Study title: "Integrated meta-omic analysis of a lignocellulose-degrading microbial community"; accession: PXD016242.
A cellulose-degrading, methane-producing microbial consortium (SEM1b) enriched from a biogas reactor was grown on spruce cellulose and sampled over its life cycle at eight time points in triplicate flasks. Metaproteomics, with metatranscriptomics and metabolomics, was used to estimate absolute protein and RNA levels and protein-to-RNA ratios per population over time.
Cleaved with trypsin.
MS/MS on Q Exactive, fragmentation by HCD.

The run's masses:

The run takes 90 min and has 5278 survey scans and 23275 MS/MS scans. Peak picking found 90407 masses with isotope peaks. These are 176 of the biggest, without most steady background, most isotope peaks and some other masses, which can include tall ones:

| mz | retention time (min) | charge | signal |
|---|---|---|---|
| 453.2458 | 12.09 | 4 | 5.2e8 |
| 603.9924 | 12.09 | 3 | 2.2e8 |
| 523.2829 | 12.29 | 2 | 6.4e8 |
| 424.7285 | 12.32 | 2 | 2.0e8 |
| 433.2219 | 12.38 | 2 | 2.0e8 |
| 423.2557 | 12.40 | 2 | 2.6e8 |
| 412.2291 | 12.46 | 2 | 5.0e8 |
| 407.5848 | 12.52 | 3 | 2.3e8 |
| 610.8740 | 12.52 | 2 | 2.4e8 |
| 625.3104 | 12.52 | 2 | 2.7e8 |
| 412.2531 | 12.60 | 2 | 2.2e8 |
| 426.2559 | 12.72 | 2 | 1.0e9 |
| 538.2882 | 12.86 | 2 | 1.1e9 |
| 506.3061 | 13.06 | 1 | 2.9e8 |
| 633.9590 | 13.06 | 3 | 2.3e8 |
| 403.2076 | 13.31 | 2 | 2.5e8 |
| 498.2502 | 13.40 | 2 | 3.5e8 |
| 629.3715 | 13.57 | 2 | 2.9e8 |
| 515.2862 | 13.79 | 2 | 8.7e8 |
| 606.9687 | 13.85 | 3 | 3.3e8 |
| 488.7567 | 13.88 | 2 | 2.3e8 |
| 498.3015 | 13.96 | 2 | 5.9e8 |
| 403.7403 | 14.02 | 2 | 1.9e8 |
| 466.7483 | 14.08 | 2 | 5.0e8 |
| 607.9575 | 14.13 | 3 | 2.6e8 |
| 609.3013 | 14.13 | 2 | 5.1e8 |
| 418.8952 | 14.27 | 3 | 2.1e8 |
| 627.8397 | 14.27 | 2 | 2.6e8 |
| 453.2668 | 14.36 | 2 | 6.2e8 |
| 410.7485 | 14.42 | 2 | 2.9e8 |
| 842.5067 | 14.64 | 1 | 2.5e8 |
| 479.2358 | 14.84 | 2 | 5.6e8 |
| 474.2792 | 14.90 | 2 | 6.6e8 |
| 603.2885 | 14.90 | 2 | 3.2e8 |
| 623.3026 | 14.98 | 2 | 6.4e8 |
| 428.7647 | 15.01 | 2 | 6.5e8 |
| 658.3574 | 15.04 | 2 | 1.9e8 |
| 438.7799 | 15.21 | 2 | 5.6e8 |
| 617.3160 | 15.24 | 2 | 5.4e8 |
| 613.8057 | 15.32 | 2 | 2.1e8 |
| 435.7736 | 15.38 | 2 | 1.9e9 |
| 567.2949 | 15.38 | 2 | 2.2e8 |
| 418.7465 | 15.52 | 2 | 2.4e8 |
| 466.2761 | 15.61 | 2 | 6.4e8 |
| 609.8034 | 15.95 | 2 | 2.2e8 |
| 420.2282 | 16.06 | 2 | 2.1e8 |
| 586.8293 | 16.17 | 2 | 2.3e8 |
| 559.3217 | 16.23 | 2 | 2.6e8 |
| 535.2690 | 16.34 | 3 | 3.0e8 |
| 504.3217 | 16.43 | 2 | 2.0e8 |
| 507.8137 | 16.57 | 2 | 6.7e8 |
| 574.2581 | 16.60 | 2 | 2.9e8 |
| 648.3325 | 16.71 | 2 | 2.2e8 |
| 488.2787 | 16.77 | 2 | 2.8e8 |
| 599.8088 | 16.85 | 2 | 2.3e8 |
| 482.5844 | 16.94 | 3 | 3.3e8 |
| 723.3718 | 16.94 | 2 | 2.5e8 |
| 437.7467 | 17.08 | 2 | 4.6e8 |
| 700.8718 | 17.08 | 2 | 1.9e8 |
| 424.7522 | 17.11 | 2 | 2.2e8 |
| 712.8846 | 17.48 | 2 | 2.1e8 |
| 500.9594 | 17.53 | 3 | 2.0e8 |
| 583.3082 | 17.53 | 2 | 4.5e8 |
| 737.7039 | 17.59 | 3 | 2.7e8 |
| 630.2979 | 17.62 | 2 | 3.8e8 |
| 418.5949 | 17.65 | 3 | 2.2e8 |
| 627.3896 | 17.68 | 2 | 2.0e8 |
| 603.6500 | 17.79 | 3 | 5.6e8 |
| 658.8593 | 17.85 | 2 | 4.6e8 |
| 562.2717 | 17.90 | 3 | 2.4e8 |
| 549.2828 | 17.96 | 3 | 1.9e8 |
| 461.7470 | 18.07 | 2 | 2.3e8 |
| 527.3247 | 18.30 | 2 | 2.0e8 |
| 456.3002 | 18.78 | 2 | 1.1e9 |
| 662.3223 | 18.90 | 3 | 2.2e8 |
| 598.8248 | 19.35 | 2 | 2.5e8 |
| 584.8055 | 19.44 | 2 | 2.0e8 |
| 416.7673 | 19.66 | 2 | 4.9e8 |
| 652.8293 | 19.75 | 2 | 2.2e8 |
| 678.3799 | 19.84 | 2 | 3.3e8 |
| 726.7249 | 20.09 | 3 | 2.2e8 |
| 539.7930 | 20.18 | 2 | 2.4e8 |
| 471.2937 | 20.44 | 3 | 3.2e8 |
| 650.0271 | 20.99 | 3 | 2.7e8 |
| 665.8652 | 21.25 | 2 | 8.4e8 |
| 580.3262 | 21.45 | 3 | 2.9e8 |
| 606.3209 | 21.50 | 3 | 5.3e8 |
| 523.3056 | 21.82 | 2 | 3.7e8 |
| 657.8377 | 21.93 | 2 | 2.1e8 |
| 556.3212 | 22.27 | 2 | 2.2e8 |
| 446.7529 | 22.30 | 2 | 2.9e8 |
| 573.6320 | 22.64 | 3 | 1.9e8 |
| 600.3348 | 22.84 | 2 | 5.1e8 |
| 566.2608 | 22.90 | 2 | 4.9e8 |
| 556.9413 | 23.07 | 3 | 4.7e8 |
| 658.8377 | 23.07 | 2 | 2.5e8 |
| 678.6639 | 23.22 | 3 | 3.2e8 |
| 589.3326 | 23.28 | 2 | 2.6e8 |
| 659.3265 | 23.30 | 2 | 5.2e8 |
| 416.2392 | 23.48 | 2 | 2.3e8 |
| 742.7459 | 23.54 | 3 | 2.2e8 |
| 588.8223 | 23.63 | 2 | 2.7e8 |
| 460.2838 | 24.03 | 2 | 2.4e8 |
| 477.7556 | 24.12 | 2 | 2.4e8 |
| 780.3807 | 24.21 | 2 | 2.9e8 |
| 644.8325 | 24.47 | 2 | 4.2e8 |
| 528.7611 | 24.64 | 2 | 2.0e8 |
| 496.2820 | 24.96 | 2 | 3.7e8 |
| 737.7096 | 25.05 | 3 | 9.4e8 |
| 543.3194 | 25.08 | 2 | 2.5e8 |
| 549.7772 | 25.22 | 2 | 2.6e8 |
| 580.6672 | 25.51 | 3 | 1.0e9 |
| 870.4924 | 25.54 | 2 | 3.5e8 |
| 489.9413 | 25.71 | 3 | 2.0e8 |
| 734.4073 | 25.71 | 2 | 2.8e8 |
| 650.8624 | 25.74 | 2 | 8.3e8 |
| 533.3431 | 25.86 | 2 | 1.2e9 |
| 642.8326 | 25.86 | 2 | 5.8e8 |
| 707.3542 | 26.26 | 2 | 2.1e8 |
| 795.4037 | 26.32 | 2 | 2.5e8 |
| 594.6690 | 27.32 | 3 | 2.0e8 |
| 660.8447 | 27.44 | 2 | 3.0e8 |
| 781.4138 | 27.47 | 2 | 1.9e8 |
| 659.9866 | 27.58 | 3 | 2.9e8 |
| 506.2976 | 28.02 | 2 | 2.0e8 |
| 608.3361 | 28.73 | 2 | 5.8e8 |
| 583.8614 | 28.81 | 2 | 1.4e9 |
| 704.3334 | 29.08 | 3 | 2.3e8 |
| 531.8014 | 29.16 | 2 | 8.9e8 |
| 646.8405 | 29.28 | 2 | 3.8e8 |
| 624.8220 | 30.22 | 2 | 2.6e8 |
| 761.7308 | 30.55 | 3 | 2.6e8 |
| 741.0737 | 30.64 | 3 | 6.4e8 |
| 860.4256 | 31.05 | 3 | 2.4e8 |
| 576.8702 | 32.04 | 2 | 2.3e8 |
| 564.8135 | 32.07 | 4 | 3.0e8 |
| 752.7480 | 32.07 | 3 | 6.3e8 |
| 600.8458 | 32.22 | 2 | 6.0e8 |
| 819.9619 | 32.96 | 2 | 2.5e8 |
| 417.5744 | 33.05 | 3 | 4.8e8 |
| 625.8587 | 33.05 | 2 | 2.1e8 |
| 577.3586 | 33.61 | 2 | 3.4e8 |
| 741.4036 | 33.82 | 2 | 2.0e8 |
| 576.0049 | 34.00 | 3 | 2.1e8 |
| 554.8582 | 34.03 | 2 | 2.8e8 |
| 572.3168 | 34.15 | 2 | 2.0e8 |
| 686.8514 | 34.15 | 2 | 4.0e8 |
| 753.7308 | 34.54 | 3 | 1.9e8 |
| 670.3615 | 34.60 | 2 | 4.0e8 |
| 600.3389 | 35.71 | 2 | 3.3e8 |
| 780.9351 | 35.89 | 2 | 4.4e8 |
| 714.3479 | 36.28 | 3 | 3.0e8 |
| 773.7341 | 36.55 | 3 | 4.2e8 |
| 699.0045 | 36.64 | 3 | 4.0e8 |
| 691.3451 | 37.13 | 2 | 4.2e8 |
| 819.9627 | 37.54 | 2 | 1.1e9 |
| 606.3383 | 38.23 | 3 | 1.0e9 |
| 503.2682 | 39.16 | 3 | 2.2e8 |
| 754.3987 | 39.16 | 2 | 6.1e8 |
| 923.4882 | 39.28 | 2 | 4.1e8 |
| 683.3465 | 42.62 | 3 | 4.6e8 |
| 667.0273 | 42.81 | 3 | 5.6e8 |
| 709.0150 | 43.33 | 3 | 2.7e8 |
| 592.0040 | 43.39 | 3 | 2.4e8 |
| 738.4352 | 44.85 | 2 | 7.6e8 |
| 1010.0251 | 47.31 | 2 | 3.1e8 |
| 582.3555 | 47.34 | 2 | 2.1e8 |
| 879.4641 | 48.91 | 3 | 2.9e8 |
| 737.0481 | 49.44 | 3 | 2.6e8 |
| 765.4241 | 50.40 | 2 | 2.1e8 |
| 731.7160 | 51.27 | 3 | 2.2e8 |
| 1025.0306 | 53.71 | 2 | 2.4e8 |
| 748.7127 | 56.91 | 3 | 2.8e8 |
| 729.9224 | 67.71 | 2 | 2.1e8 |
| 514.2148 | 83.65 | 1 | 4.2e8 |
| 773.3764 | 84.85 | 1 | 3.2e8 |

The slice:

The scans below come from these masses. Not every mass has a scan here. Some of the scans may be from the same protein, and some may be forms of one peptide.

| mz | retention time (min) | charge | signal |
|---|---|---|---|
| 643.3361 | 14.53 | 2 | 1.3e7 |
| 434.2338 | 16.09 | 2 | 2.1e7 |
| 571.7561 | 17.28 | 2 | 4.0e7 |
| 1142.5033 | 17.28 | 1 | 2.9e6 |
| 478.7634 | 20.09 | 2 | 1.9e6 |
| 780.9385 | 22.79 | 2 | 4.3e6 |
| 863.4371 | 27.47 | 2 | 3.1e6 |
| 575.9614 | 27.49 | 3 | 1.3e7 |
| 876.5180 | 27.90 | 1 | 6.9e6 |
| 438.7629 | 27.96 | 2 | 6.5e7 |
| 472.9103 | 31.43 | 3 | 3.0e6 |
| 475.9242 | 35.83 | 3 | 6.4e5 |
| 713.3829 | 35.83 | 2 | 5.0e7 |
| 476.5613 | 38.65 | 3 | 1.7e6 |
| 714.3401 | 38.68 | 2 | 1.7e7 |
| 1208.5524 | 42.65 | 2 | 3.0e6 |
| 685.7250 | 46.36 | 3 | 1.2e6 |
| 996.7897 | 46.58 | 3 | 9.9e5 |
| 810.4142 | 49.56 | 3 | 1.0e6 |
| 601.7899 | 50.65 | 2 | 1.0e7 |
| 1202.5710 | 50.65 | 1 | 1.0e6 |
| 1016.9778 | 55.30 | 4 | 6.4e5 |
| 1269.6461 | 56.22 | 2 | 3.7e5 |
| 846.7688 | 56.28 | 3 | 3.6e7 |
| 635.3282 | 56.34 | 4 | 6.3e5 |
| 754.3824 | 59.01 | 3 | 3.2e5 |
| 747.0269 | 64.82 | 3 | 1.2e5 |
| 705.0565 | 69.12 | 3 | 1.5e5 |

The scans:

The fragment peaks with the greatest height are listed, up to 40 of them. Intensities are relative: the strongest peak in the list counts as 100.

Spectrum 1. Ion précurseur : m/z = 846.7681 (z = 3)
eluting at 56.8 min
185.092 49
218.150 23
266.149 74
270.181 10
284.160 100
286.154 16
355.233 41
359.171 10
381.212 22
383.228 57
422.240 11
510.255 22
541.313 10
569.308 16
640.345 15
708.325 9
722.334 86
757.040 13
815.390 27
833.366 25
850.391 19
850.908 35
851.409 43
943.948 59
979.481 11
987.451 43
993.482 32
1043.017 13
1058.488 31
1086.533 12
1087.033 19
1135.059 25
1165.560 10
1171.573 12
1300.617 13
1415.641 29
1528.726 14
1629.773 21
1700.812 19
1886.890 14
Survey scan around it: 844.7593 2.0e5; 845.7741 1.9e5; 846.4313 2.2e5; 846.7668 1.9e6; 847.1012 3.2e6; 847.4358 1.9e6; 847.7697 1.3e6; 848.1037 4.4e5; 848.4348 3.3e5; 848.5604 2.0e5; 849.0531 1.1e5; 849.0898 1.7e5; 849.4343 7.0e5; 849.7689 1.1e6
Marked peaks: y2 +AK = 218.150, y3 +Y = 381.212, y4 +E = 510.255, y6 +PD = 722.334, y7 +Q = 850.391, y8 +H = 987.451, y9 +A = 1058.488, y10 +L = 1171.573, y11 +E = 1300.617, y12 +D = 1415.641, y12^2 = 708.325, y13 +I = 1528.726, y14 +T = 1629.773, y14^2 = 815.390, y15 +A = 1700.812, y15^2 = 850.908, y16 +W = 1886.890, y16^2 = 943.948, y17^2 +V = 993.482, y18^2 +V = 1043.017, y19^2 +S = 1086.533, y20^2 +P = 1135.059, y20^3 = 757.040, b3 +VGI = 270.181, y7-17 = 833.366, int PS = 185.092, int PSV-18 = 266.149, int PSV = 284.160, int VW = 286.154, int WAT = 359.171, int PSVV = 383.228, int PSVVW = 569.308, int PSVVWA = 640.345, y15^2 13C = 851.409, y19^2 13C = 1087.033
Candidate: VGIPSVVWATIDELAHQPDEYAK
Posterior probability: 99%

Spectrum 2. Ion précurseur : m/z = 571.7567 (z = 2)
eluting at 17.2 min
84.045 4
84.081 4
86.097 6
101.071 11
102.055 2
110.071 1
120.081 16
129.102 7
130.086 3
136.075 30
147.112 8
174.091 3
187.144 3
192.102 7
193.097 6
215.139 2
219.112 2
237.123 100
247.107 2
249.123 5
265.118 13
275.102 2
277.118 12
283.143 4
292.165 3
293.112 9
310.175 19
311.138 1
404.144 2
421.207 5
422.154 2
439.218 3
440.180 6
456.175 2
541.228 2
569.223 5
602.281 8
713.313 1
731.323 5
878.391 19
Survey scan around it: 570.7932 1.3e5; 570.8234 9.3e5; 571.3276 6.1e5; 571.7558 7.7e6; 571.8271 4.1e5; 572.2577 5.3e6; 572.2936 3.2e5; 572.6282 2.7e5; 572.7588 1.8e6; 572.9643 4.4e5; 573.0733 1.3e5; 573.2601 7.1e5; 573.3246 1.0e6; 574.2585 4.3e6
Marked peaks: y1 +K = 147.112, y2 +Y = 310.175, y3 +E = 439.218, y4 +Y = 602.281, y5 +E = 731.323, y6 +F = 878.391, b2 +TY = 265.118, b4 +FE = 541.228, y1-18 = 129.102, y1-17 = 130.086, y2-18 = 292.165, y3-18 = 421.207, y5-18 = 713.313, b2-18 = 247.107, a2 = 237.123, int FE-28 = 249.123, int EY-18 = 275.102, int FE = 277.118, int YF-28 = 283.143, int EY = 293.112, int YF = 311.138, int EYE-18 = 404.144, int EYE = 422.154, int YFE = 440.180, int YEY = 456.175, int FEYE = 569.223, E-18 immonium = 84.045, K-17 immonium = 84.081, E immonium = 102.055, F immonium = 120.081, Y immonium = 136.075
Candidate: TYFEYEYK
Posterior probability: 99%

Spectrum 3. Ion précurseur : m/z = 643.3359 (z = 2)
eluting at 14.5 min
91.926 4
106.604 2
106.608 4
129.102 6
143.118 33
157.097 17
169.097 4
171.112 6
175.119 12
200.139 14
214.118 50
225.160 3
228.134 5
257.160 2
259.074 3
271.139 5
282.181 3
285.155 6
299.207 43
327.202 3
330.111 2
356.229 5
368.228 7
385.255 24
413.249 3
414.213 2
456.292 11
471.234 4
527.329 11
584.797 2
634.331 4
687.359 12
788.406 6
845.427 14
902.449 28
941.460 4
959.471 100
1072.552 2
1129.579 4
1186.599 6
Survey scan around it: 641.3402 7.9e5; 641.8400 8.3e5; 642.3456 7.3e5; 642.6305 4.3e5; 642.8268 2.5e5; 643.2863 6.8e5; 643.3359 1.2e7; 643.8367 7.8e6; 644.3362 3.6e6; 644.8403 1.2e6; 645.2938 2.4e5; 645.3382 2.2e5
Marked peaks: y1 +R = 175.119, y3 +PL = 385.255, y4 +A = 456.292, y5 +A = 527.329, y6 +C(cam) = 687.359, y7 +T = 788.406, y8 +G = 845.427, y9 +G = 902.449, y10 +G = 959.471, y11 +I = 1072.552, y12 +G = 1129.579, y13 +G = 1186.599, b2 +VG = 157.097, b3 +G = 214.118, b4 +I = 327.202, y3-17 = 368.228, y8-18^2 = 414.213, y10-18 = 941.460, y10-18^2 = 471.234, y13-18^2 = 584.797, a2 = 129.102, a4 = 299.207, precursor-18^2 = 634.331, int GI-28 = 143.118, int AP = 169.097, int GI = 171.112, int GGI = 228.134, int APL = 282.181, int GGIG = 285.155
Candidate: VGGIGGGTC(cam)AAPLR
Posterior probability: 99%

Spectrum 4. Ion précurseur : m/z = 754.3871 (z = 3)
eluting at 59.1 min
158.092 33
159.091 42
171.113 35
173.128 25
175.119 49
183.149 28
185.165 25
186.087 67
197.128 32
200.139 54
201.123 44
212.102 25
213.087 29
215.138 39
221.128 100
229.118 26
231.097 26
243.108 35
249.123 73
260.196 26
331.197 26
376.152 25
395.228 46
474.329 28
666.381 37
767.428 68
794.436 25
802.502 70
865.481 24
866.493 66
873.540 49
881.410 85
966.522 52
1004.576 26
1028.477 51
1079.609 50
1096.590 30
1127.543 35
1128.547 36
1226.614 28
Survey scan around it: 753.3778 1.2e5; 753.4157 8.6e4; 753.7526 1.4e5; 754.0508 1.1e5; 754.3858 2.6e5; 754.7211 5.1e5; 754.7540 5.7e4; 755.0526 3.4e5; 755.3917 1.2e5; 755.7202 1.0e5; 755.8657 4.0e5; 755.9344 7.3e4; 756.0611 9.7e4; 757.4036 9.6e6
Marked peaks: y1 +R = 175.119, y7 = 881.410, y8 +F = 1028.477, y9 +V = 1127.543, y10 +V = 1226.614, b2 +AV = 171.113, y1-17 = 158.092, y9 13C = 1128.547
Candidate: AVFDLLDM(ox)IVVFPVEDEHR selected as M+1
Posterior probability: 90%

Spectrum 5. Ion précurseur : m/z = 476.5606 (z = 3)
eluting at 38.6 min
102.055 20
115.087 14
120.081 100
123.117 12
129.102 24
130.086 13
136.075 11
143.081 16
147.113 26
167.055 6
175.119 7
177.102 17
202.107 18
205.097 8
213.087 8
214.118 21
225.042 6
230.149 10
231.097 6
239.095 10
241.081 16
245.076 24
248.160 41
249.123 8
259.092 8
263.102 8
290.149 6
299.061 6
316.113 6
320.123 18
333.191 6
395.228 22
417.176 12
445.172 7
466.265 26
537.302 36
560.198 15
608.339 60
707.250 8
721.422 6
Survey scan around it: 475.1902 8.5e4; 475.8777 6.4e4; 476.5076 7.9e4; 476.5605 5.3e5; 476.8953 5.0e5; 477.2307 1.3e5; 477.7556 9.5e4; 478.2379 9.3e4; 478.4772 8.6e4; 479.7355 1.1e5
Marked peaks: y1 +K = 147.113, y2 +T = 248.160, y3 +F = 395.228, y4 +A = 466.265, y5 +A = 537.302, y6 +A = 608.339, y7 +I = 721.422, b2 +EE = 259.092, b3 +G = 316.113, b6 +FDE = 707.250, y1-18 = 129.102, y1-17 = 130.086, y2-18 = 230.149, b2-18 = 241.081, b4-18 = 445.172, b5-18 = 560.198, a1 = 102.055, a2 = 231.097, int AA-28 = 115.087, int AA = 143.081, int GF-28 = 177.102, int GF = 205.097, int AAA = 214.118, int DE = 245.076, int FT = 249.123, int FD = 263.102, int AAF = 290.149, int GFD = 320.123, F immonium = 120.081
Candidate: EEGFDEIAAAFTK
Posterior probability: 99%

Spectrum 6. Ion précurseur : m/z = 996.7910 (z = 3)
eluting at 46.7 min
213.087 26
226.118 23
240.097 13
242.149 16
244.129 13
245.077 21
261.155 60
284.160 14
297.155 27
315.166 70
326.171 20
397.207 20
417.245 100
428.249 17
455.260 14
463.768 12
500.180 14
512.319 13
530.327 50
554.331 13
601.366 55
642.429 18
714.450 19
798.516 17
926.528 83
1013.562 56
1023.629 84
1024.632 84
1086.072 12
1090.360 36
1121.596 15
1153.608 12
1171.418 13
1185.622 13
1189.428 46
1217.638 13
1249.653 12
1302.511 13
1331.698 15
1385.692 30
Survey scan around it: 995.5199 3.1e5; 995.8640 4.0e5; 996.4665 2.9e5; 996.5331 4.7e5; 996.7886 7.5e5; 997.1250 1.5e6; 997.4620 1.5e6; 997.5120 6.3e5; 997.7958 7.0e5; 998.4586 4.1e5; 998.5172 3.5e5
Marked peaks: y2 +NK = 261.155, y4 +GV = 417.245, y5 +L = 530.327, y6 +A = 601.366, y7 +I = 714.450, y9 +PD = 926.528, y9^2 = 463.768, y10 +S = 1013.562, y13 +DEQ = 1385.692, b9 = 1090.360, b10 +V = 1189.428, b11 +I = 1302.511, y2-17 = 244.129, y9-17^2 = 455.260, b10-18 = 1171.418, int PD = 213.087, int ALG = 242.149, int DE = 245.077, int PDI = 326.171, int PDIA = 397.207
Candidate: YGFDC(cam)DTC(cam)AVITSIDEQSPDIALGVNK
Posterior probability: 90%

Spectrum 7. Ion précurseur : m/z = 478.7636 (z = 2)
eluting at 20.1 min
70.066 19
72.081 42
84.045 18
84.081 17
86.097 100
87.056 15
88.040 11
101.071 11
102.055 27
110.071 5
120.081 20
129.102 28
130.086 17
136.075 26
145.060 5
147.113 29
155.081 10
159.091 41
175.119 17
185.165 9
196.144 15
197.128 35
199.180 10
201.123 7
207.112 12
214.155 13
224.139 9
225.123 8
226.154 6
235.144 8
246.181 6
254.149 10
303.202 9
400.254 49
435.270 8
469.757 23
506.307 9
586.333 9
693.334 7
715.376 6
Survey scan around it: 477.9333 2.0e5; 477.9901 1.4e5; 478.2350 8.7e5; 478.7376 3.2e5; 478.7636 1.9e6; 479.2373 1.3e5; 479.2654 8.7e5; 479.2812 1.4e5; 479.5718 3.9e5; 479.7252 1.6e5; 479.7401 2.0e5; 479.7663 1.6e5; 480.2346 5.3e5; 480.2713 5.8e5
Marked peaks: y1 +K = 147.113, y2 +V = 246.181, y3 +G = 303.202, y4 +P = 400.254, y5 +W = 586.333, y6 +E = 715.376, y1-18 = 129.102, y1-17 = 130.086, b2-18 = 224.139, b2-17 = 225.123, b6-18 = 693.334, a1 = 101.071, a2 = 214.155, precursor-18^2 = 469.757, int PG = 155.081, int PGV = 254.149, P immonium = 70.066, V immonium = 72.081, E-18 immonium = 84.045, K-17 immonium = 84.081, L/I immonium = 86.097, E immonium = 102.055, W immonium = 159.091
Candidate: QIEWPGVK
Posterior probability: 99%

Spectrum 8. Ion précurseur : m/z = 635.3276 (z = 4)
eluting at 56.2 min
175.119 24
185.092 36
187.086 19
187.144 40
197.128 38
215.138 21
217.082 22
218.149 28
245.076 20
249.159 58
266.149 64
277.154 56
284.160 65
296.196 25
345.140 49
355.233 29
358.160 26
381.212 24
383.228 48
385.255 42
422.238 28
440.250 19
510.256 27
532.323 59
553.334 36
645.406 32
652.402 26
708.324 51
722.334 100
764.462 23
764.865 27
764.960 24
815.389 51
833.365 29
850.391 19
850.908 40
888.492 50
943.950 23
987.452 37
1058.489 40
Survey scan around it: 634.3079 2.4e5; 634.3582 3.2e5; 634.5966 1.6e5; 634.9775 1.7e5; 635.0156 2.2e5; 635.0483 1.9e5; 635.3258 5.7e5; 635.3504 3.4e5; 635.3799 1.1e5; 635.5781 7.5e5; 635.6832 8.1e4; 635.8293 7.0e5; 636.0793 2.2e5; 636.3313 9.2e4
The same neutral mass as scan 1, at another charge. The peaks in common include scan 1's y6, y7, y8, y9, y12^2, y14^2, y15^2 and y16^2.
Marked peaks: y2 +AK = 218.149, y3 +Y = 381.212, y4 +E = 510.256, y6 +PD = 722.334, y7 +Q = 850.391, y8 +H = 987.452, y9 +A = 1058.489, y12^2 +DEL = 708.324, y13^2 +I = 764.865, y14^2 +T = 815.389, y15^2 +A = 850.908, y16^2 +W = 943.950, b6 = 553.334, b7 +V = 652.402, y7-17 = 833.365, int PSV-18 = 266.149, int PSV = 284.160, int IDE = 358.160, int PSVV = 383.228
Candidate: VGIPSVVWATIDELAHQPDEYAK
Posterior probability: 99%

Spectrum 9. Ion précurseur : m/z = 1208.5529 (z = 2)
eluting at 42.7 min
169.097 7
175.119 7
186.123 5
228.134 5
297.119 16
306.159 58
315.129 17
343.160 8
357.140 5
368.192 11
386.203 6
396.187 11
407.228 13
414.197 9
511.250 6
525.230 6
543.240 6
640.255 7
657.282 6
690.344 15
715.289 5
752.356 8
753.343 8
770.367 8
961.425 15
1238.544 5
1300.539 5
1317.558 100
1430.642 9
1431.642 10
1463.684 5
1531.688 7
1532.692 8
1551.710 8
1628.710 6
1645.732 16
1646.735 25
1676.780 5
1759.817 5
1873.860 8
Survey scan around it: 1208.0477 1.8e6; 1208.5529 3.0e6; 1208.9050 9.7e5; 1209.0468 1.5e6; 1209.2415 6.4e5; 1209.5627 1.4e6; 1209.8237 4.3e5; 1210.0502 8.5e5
Marked peaks: y1 +R = 175.119, y2 +M = 306.159, y5 +YMD = 715.289, y7 +VF = 961.425, y11 = 1317.558, y12 +I = 1430.642, y13 +T = 1531.688, y14 +N = 1645.732, b3 +EAN = 315.129, b4 +V = 414.197, b5 +E = 543.240, b6 +N = 657.282, b7 +I = 770.367, y11-17 = 1300.539, y14-17 = 1628.710, b3-18 = 297.119, b4-18 = 396.187, b5-18 = 525.230, b6-17 = 640.255, b7-18 = 752.356, b7-17 = 753.343, a4 = 386.203, int NI = 228.134, int NVE = 343.160, int PGSD = 357.140, y12 13C = 1431.642, y13 13C = 1532.692, y14 13C = 1646.735
Candidate: EANVENINTIPGSDVFYMDMR selected as M+1
Posterior probability: 95%

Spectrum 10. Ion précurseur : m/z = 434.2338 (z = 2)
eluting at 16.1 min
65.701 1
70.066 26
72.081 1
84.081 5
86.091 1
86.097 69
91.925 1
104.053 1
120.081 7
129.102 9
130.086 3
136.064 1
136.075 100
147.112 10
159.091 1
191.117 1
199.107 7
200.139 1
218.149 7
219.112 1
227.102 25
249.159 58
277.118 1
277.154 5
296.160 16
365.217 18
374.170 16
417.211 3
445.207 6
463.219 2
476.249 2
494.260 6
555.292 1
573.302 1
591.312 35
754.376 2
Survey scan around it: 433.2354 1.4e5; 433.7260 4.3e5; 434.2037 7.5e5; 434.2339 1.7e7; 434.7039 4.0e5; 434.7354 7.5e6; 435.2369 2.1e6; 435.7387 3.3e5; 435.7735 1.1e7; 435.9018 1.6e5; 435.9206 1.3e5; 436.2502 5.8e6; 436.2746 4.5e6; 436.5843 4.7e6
Marked peaks: y1 +K = 147.112, y2 +A = 218.149, y3 +F = 365.217, y4 +E = 494.260, y5 +P = 591.312, y5^2 = 296.160, y6 +Y = 754.376, b2 +LY = 277.154, y1-18 = 129.102, y1-17 = 130.086, y2-18 = 200.139, y4-18 = 476.249, y5-18 = 573.302, a2 = 249.159, int FA-28 = 191.117, int PE-28 = 199.107, int FA = 219.112, int PE = 227.102, int EF = 277.118, int PEF = 374.170, int PEFA = 445.207, P immonium = 70.066, K-17 immonium = 84.081, L/I immonium = 86.097, F immonium = 120.081, Y immonium = 136.075
Candidate: LYPEFAK
Posterior probability: 99%

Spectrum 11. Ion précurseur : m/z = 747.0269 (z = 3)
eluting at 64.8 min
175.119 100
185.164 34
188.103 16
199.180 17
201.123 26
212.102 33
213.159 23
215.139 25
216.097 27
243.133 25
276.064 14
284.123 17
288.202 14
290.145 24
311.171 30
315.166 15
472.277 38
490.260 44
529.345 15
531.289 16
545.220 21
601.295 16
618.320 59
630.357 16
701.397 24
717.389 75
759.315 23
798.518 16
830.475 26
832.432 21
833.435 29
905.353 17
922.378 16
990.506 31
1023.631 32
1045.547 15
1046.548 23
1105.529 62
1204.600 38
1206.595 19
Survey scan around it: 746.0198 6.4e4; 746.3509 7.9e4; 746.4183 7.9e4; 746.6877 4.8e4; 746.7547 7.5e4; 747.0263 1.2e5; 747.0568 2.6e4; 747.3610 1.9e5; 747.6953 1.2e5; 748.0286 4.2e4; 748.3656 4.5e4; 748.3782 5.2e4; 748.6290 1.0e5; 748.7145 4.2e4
Marked peaks: no ion series assigned
Candidate: not identified

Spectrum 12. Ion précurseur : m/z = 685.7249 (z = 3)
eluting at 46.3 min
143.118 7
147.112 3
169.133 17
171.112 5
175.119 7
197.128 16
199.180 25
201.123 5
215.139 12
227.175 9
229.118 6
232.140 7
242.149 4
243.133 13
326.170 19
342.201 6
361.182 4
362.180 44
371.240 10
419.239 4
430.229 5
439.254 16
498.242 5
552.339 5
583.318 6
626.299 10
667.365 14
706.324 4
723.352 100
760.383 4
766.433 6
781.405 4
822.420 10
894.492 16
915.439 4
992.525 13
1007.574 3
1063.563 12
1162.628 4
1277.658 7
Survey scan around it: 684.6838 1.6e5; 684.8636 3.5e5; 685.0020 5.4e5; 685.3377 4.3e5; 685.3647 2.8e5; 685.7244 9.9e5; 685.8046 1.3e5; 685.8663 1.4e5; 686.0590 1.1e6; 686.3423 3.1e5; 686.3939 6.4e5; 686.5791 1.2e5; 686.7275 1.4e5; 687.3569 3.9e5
Marked peaks: y1 +R = 175.119, y2 +G = 232.140, y3 +E = 361.182, y4 +H = 498.242, y6 +GA = 626.299, y7 +P = 723.352, y7^2 = 362.180, y8 +V = 822.420, y10 +GL = 992.525, y11 +A = 1063.563, y12 +V = 1162.628, y13 +D = 1277.658, b2 +LI = 227.175, b5 +PVE = 552.339, y7-17 = 706.324, a2 = 199.180, int VA-28 = 143.118, int PV-28 = 169.133, int VA = 171.112, int PV = 197.128, int VE-28 = 201.123, int EL-28 = 215.139, int VE = 229.118, int AGL = 242.149, int EL = 243.133, int PVE = 326.170, int VEL = 342.201, int IPVE = 439.254, int PVELID = 667.365
Candidate: LIPVELIDVAGLVPGAHEGR
Posterior probability: 99%

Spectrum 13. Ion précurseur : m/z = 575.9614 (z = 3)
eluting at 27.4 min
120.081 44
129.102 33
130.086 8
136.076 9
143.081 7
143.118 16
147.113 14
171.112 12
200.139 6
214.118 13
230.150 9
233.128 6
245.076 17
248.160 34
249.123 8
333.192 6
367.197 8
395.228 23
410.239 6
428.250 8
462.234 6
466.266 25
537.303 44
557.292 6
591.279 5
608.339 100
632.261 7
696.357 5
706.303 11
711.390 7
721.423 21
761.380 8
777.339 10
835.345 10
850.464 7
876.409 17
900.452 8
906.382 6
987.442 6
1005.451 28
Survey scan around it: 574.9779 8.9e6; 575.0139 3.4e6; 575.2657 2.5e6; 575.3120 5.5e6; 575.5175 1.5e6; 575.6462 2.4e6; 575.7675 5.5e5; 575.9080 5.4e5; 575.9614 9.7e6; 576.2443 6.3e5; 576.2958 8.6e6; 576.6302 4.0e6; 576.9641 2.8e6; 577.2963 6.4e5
Against scan 5, the neutral mass is about 298.20 Da heavier. Shared peaks include scan 5's y1, y2, y3, y4, y5, y6 and y7. Shifted by that mass: scan 5's b2 to 557.292 (b5 here), b6 to 1005.451 (b9 here).
Marked peaks: y1 +K = 147.113, y2 +T = 248.160, y3 +F = 395.228, y4 +A = 466.266, y5 +A = 537.303, y6 +A = 608.339, y7 +I = 721.423, y8 +E = 850.464, b2 +VA = 171.112, b4 +KE = 428.250, b5 +E = 557.292, b7 +GF = 761.380, b8 +D = 876.409, b9 +E = 1005.451, y1-18 = 129.102, y1-17 = 130.086, y2-18 = 230.150, b4-18 = 410.239, b9-18 = 987.442, a2 = 143.118, int AA = 143.081, int AK = 200.139, int AAA = 214.118, int DE = 245.076, int FT = 249.123, F immonium = 120.081
Candidate: VAKEEGFDEIAAAFTK
Posterior probability: 99%

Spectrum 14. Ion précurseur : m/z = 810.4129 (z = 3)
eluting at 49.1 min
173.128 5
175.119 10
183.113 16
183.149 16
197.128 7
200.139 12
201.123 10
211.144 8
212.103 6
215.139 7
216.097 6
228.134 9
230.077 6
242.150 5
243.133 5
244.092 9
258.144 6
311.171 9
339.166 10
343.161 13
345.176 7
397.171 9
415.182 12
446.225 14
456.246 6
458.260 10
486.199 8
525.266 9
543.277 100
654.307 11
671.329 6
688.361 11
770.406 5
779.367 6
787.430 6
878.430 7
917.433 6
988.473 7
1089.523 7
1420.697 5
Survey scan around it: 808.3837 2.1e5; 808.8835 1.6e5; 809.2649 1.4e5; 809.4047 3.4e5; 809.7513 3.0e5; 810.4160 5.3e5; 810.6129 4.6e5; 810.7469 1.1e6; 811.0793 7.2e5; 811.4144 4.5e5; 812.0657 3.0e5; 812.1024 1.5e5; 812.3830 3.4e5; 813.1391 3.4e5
Marked peaks: y4 = 446.225, y5 +P = 543.277, y6 +Q = 671.329, y7 +V = 770.406, y8 +M(ox) = 917.433, y9 +A = 988.473, y10 +T = 1089.523, b2 +IS = 201.123, b5 +TGV = 458.260, y5-18 = 525.266, y6-17 = 654.307, b2-18 = 183.113, a2 = 173.128, int LN-28 = 200.139, int NE-28 = 216.097, int LN = 228.134, int ND = 230.077, int NE = 244.092, int TGV = 258.144, int LND = 343.161, int STGV = 345.176, int PPSD = 397.171, int LNDL = 456.246
Candidate: ISTGVLNDLLNEATAM(ox)VQPPSDK
Posterior probability: 90%

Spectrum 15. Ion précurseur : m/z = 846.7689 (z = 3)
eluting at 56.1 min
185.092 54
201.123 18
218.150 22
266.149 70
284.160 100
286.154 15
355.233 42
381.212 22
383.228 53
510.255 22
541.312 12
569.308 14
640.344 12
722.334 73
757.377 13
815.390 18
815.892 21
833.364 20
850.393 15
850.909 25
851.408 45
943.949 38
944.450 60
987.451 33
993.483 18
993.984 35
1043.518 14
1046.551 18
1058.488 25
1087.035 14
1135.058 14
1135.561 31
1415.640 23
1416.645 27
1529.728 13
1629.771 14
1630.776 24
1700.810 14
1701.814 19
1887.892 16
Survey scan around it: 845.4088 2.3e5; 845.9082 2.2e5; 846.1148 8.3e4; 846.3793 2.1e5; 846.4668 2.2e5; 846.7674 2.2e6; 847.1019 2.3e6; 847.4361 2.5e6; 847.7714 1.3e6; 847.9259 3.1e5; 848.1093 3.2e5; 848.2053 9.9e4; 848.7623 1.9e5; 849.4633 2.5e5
Same precursor as scan 1. Recurring here: scan 1's y12, y14, y14^2, y15, y15^2, y16^2, y17^2 and y20^2.
Marked peaks: y2 +AK = 218.150, y3 +Y = 381.212, y4 +E = 510.255, y6 +PD = 722.334, y7 +Q = 850.393, y8 +H = 987.451, y9 +A = 1058.488, y12 +DEL = 1415.640, y14 +TI = 1629.771, y14^2 = 815.390, y15 +A = 1700.810, y15^2 = 850.909, y16^2 +W = 943.949, y17^2 +V = 993.483, y20^2 +PSV = 1135.058, y2-17 = 201.123, y7-17 = 833.364, int PSV-18 = 266.149, int PSV = 284.160, int PSVV = 383.228, int PSVVW = 569.308, int PSVVWA = 640.344, y14^2 13C = 815.892, y15^2 13C = 851.408, y16^2 13C = 944.450, y17^2 13C = 993.984, y20^2 13C = 1135.561, y12 13C = 1416.645, y14 13C = 1630.776, y15 13C = 1701.814
Candidate: VGIPSVVWATIDELAHQPDEYAK
Posterior probability: 99%

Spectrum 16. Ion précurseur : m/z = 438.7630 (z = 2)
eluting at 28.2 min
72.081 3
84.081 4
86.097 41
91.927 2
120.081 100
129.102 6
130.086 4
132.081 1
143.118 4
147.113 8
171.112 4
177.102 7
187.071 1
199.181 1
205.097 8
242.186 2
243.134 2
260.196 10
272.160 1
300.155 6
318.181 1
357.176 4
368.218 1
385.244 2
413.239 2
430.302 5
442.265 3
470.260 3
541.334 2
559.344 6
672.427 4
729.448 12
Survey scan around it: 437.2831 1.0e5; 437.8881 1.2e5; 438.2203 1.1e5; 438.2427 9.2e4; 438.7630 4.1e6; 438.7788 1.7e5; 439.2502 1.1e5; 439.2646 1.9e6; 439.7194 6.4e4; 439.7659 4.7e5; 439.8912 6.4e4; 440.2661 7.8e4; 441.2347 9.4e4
Marked peaks: y1 +K = 147.113, y2 +I = 260.196, y5 +GLE = 559.344, y6 +L = 672.427, y7 +G = 729.448, b2 +FG = 205.097, b3 +L = 318.181, y1-18 = 129.102, y1-17 = 130.086, y2-18 = 242.186, y5-18 = 541.334, a2 = 177.102, int GL-28 = 143.118, int GL = 171.112, int LE = 243.134, int GLE = 300.155, int LGLE = 413.239, K-17 immonium = 84.081, L/I immonium = 86.097, F immonium = 120.081
Candidate: FGLGLEIK
Posterior probability: 85%

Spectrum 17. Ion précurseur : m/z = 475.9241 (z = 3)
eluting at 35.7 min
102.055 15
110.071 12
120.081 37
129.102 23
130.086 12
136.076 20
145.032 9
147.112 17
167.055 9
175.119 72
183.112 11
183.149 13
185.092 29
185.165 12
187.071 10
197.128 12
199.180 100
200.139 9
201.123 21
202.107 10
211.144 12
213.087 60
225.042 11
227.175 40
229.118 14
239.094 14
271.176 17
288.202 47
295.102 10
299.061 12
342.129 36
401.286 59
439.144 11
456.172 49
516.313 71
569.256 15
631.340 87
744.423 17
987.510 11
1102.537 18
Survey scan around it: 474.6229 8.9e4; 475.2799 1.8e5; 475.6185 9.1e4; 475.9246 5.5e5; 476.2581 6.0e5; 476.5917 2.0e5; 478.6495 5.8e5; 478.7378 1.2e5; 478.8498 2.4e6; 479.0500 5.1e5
Marked peaks: y1 +R = 175.119, y2 +L = 288.202, y3 +I = 401.286, y4 +D = 516.313, y5 +D = 631.340, y6 +L = 744.423, y8 +EN = 987.510, y9 +D = 1102.537, b2 +IL = 227.175, y2-17 = 271.176, a2 = 199.180, int LP-28 = 183.149, int PD-28 = 185.092, int LD-28 = 201.123, int LP = 211.144, int PD = 213.087, int LD = 229.118, int PDE = 342.129, int PDEN = 456.172, int PDENL = 569.256, E immonium = 102.055
Candidate: ILPDENLDDILR
Posterior probability: 99%

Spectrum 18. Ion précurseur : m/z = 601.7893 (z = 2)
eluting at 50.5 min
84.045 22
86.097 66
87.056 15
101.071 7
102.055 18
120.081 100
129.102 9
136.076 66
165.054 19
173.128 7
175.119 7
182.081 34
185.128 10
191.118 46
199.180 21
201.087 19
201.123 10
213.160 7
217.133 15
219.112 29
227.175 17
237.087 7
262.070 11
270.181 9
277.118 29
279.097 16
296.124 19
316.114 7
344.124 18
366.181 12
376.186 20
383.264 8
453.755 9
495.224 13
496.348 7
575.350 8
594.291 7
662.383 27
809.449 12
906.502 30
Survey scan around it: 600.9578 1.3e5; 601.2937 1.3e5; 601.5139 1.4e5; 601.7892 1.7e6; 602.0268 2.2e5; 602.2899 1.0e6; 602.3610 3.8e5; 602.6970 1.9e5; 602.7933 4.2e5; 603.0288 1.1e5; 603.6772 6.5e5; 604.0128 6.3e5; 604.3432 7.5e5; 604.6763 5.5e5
Marked peaks: y1 +Y = 182.081, y2 +N = 296.124, b2 +AF = 219.112, b3 +F = 366.181, b4 +E = 495.224, b5 +V = 594.291, y2-17 = 279.097, a2 = 191.118, int LA = 185.128, int AE = 201.087, int VL = 213.160, int FE = 277.118, int FEV = 376.186, E-18 immonium = 84.045, L/I immonium = 86.097, N immonium = 87.056, E immonium = 102.055, F immonium = 120.081, Y immonium = 136.076
Candidate: AFFEVLAENY
Posterior probability: 99%

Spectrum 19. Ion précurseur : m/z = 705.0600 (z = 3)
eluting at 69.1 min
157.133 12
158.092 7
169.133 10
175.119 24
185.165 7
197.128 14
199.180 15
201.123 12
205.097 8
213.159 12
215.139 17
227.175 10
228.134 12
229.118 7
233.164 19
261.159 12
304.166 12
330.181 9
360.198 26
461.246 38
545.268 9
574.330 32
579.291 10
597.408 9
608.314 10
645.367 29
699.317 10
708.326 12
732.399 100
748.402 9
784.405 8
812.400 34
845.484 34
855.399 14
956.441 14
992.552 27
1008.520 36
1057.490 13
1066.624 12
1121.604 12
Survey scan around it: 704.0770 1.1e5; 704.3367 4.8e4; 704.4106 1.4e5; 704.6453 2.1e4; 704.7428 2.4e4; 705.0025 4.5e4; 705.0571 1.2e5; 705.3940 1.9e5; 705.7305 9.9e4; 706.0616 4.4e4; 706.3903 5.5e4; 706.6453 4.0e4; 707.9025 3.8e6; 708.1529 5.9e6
Marked peaks: y1 +R = 175.119, y3 +GQ = 360.198, y4 +T = 461.246, y5 +L = 574.330, y6 +A = 645.367, y7 +S = 732.399, y8 +I = 845.484, y9 +F = 992.552, b7 = 812.400, b9 +PV = 1008.520, b10 +I = 1121.604, y1-17 = 158.092, b7-64 = 748.402, a7 = 784.405, int PV-28 = 169.133, int VI-28 = 185.165, int PV = 197.128, int IS = 201.123, int GF = 205.097, int VI = 213.159, int LT = 215.139, int IF-28 = 233.164, int IF = 261.159
Candidate: LGFM(ox)LYAPVIFISALTGQR
Posterior probability: 90%

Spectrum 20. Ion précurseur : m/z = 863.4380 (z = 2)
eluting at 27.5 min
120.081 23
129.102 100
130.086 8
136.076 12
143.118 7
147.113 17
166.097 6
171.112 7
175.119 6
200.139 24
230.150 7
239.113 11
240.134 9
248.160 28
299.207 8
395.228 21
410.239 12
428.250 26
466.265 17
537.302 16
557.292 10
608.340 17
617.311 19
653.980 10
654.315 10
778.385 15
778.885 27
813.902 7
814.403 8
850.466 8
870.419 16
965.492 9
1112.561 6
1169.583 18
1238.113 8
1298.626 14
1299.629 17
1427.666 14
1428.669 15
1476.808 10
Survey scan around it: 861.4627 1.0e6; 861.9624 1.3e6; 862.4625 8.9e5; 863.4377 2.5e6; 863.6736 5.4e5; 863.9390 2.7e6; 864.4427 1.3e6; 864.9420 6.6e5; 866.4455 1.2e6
Same neutral mass as scan 13, at another charge and at about the same time. Shared peaks include scan 13's b5, y1, y2, y3, y4, y5, y6 and y8.
Marked peaks: y1 +K = 147.113, y2 +T = 248.160, y3 +F = 395.228, y4 +A = 466.265, y5 +A = 537.302, y6 +A = 608.340, y8 +EI = 850.466, y9 +D = 965.492, y10 +F = 1112.561, y11 +G = 1169.583, y12 +E = 1298.626, y13 +E = 1427.666, y14^2 +K = 778.385, y15^2 +A = 813.902, b2 +VA = 171.112, b3 +K = 299.207, b4 +E = 428.250, b5 +E = 557.292, y1-18 = 129.102, y1-17 = 130.086, y2-18 = 230.150, b4-18 = 410.239, a2 = 143.118, int AK = 200.139, F immonium = 120.081, y14^2 13C = 778.885, y15^2 13C = 814.403, y12 13C = 1299.629, y13 13C = 1428.669
Candidate: VAKEEGFDEIAAAFTK
Posterior probability: 99%

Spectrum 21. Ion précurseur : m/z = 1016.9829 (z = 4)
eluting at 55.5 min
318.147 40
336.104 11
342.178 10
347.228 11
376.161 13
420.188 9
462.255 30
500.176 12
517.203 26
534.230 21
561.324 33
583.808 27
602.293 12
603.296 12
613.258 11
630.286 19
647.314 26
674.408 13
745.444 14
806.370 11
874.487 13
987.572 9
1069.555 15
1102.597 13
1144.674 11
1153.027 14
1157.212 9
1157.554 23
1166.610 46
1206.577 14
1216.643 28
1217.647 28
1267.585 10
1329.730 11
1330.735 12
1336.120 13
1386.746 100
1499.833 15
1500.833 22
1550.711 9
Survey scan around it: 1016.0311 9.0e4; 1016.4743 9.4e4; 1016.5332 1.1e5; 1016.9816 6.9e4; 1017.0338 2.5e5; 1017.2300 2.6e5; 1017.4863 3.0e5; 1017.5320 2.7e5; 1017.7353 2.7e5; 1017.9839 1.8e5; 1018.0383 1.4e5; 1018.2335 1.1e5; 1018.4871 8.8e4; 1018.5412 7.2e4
Marked peaks: y9 = 1069.555, y10 +P = 1166.610, y10^2 = 583.808, y21^2 = 1267.585, y22^2 +H = 1336.120, y30^3 = 1157.212, b3 +IGM(ox) = 318.147, b6-64 = 603.296, int GM(ox)M = 336.104, int PPF = 342.178, y30^3 13C = 1157.554
Candidate: IGM(ox)MFALSVDEALHDNFSDRDELFEPPFSTFEITK
Posterior probability: 55%

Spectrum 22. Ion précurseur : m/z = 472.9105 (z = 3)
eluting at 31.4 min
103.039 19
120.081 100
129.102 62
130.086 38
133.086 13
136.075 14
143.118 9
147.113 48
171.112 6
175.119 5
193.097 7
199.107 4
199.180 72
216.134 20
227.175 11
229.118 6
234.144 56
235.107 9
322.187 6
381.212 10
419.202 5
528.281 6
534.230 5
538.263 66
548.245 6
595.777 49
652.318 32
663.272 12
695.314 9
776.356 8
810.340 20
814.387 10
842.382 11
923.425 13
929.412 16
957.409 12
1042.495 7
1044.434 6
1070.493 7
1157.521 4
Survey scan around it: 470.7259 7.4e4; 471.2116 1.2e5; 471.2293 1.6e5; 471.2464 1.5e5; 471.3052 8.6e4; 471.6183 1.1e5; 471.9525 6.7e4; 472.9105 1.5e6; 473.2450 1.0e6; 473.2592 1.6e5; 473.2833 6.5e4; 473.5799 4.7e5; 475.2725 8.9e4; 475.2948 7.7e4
Marked peaks: y1 +K = 147.113, y2 +S = 234.144, y3 +F = 381.212, y4 +F = 528.281, y8^2 = 538.263, y9^2 +D = 595.777, y10^2 +L = 652.318, b2 +LL = 227.175, y1-18 = 129.102, y1-17 = 130.086, y2-18 = 216.134, a2 = 199.180, int LD = 229.118, int FS = 235.107, int DFR = 419.202, int DFRD = 534.230, int FRDE = 548.245, F immonium = 120.081
Candidate: LLDFRDEFFSK
Posterior probability: 99%

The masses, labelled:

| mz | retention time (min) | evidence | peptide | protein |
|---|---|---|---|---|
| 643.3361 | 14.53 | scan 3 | VGGIGGGTC(cam)AAPLR | Succinyl-diaminopimelate desuccinylase (B5Y767) |
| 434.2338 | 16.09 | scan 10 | LYPEFAK | Rubrerythrin (A3DDR5) |
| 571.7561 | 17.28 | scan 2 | TYFEYEYK | Succinyl-diaminopimelate desuccinylase (B5Y767) |
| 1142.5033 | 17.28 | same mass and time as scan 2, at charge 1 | TYFEYEYK | Succinyl-diaminopimelate desuccinylase (B5Y767) |
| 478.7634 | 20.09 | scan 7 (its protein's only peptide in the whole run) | QIEWPGVK | Sugar ABC transporter substrate-binding protein (L7VQI8) (rests on one peptide) |
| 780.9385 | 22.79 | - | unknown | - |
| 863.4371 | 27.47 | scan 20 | VAKEEGFDEIAAAFTK | Rubrerythrin (A3DDR5) |
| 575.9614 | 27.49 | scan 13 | VAKEEGFDEIAAAFTK | Rubrerythrin (A3DDR5) |
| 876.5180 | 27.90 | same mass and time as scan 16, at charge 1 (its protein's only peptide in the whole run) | FGLGLEIK | SLH domain-containing protein (L7VPK3) (rests on one peptide) |
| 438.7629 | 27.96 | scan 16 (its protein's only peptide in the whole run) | FGLGLEIK | SLH domain-containing protein (L7VPK3) (rests on one peptide) |
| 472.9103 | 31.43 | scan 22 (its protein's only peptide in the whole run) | LLDFRDEFFSK | tgt (rests on one peptide) |
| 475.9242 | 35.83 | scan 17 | ILPDENLDDILR | Succinyl-diaminopimelate desuccinylase (B5Y767) |
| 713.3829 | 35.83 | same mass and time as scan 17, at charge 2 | ILPDENLDDILR | Succinyl-diaminopimelate desuccinylase (B5Y767) |
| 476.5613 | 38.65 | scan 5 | EEGFDEIAAAFTK | Rubrerythrin (A3DDR5) |
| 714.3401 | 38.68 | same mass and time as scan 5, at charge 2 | EEGFDEIAAAFTK | Rubrerythrin (A3DDR5) |
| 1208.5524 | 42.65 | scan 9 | EANVENINTIPGSDVFYMDMR selected as M+1 | Succinyl-diaminopimelate desuccinylase (B5Y767) |
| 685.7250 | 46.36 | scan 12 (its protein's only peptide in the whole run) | LIPVELIDVAGLVPGAHEGR | ychF (rests on one peptide) |
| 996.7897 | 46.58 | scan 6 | YGFDC(cam)DTC(cam)AVITSIDEQSPDIALGVNK | metK2 |
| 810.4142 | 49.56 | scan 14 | ISTGVLNDLLNEATAM(ox)VQPPSDK | der |
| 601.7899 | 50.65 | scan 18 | AFFEVLAENY | Rubrerythrin (A3DDR5) |
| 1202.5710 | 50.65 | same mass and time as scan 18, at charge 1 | AFFEVLAENY | Rubrerythrin (A3DDR5) |
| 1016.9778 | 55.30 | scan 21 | IGM(ox)MFALSVDEALHDNFSDRDELFEPPFSTFEITK (uncertain) | Succinyl-diaminopimelate desuccinylase (B5Y767), if the peptide is right |
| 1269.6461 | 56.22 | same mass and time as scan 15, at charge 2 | VGIPSVVWATIDELAHQPDEYAK | Succinyl-diaminopimelate desuccinylase (B5Y767) |
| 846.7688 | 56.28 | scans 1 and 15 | VGIPSVVWATIDELAHQPDEYAK | Succinyl-diaminopimelate desuccinylase (B5Y767) |
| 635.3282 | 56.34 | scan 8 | VGIPSVVWATIDELAHQPDEYAK | Succinyl-diaminopimelate desuccinylase (B5Y767) |
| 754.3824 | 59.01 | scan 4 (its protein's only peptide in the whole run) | AVFDLLDM(ox)IVVFPVEDEHR selected as M+1 | ychF (rests on one peptide) |
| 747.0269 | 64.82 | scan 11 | unknown | - |
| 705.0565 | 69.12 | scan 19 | LGFM(ox)LYAPVIFISALTGQR | der |

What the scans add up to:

- Scans 1, 2, 3, 8, 9, 15 and 17: 5 peptides of Succinyl-diaminopimelate desuccinylase (COPRO5265_0246, B5Y767, Coprothermobacter proteolyticus). These scans cover residues 263-295, 302-309, 350-363 and 365-387 of its 406 residues. Scan 21 may belong here too.
- Scans 4 and 12: 2 peptides of Redox-regulated ATPase YchF (ychF, A0A842YQF6, Methanothermobacter thermautotrophicus). These scans cover residues 71-90 and 312-330 of its 396 residues.
- Scans 5, 10, 13, 18 and 20: 4 peptides of Rubrerythrin (Cthe_0860, A3DDR5, Acetivibrio thermocellus). These scans cover residues 107-129 and 188-197 of its 197 residues.
- Scans 14 and 19: 2 peptides of GTPase Der (der, A3DE77, Acetivibrio thermocellus). These scans cover residues 319-337 and 356-378 of its 440 residues.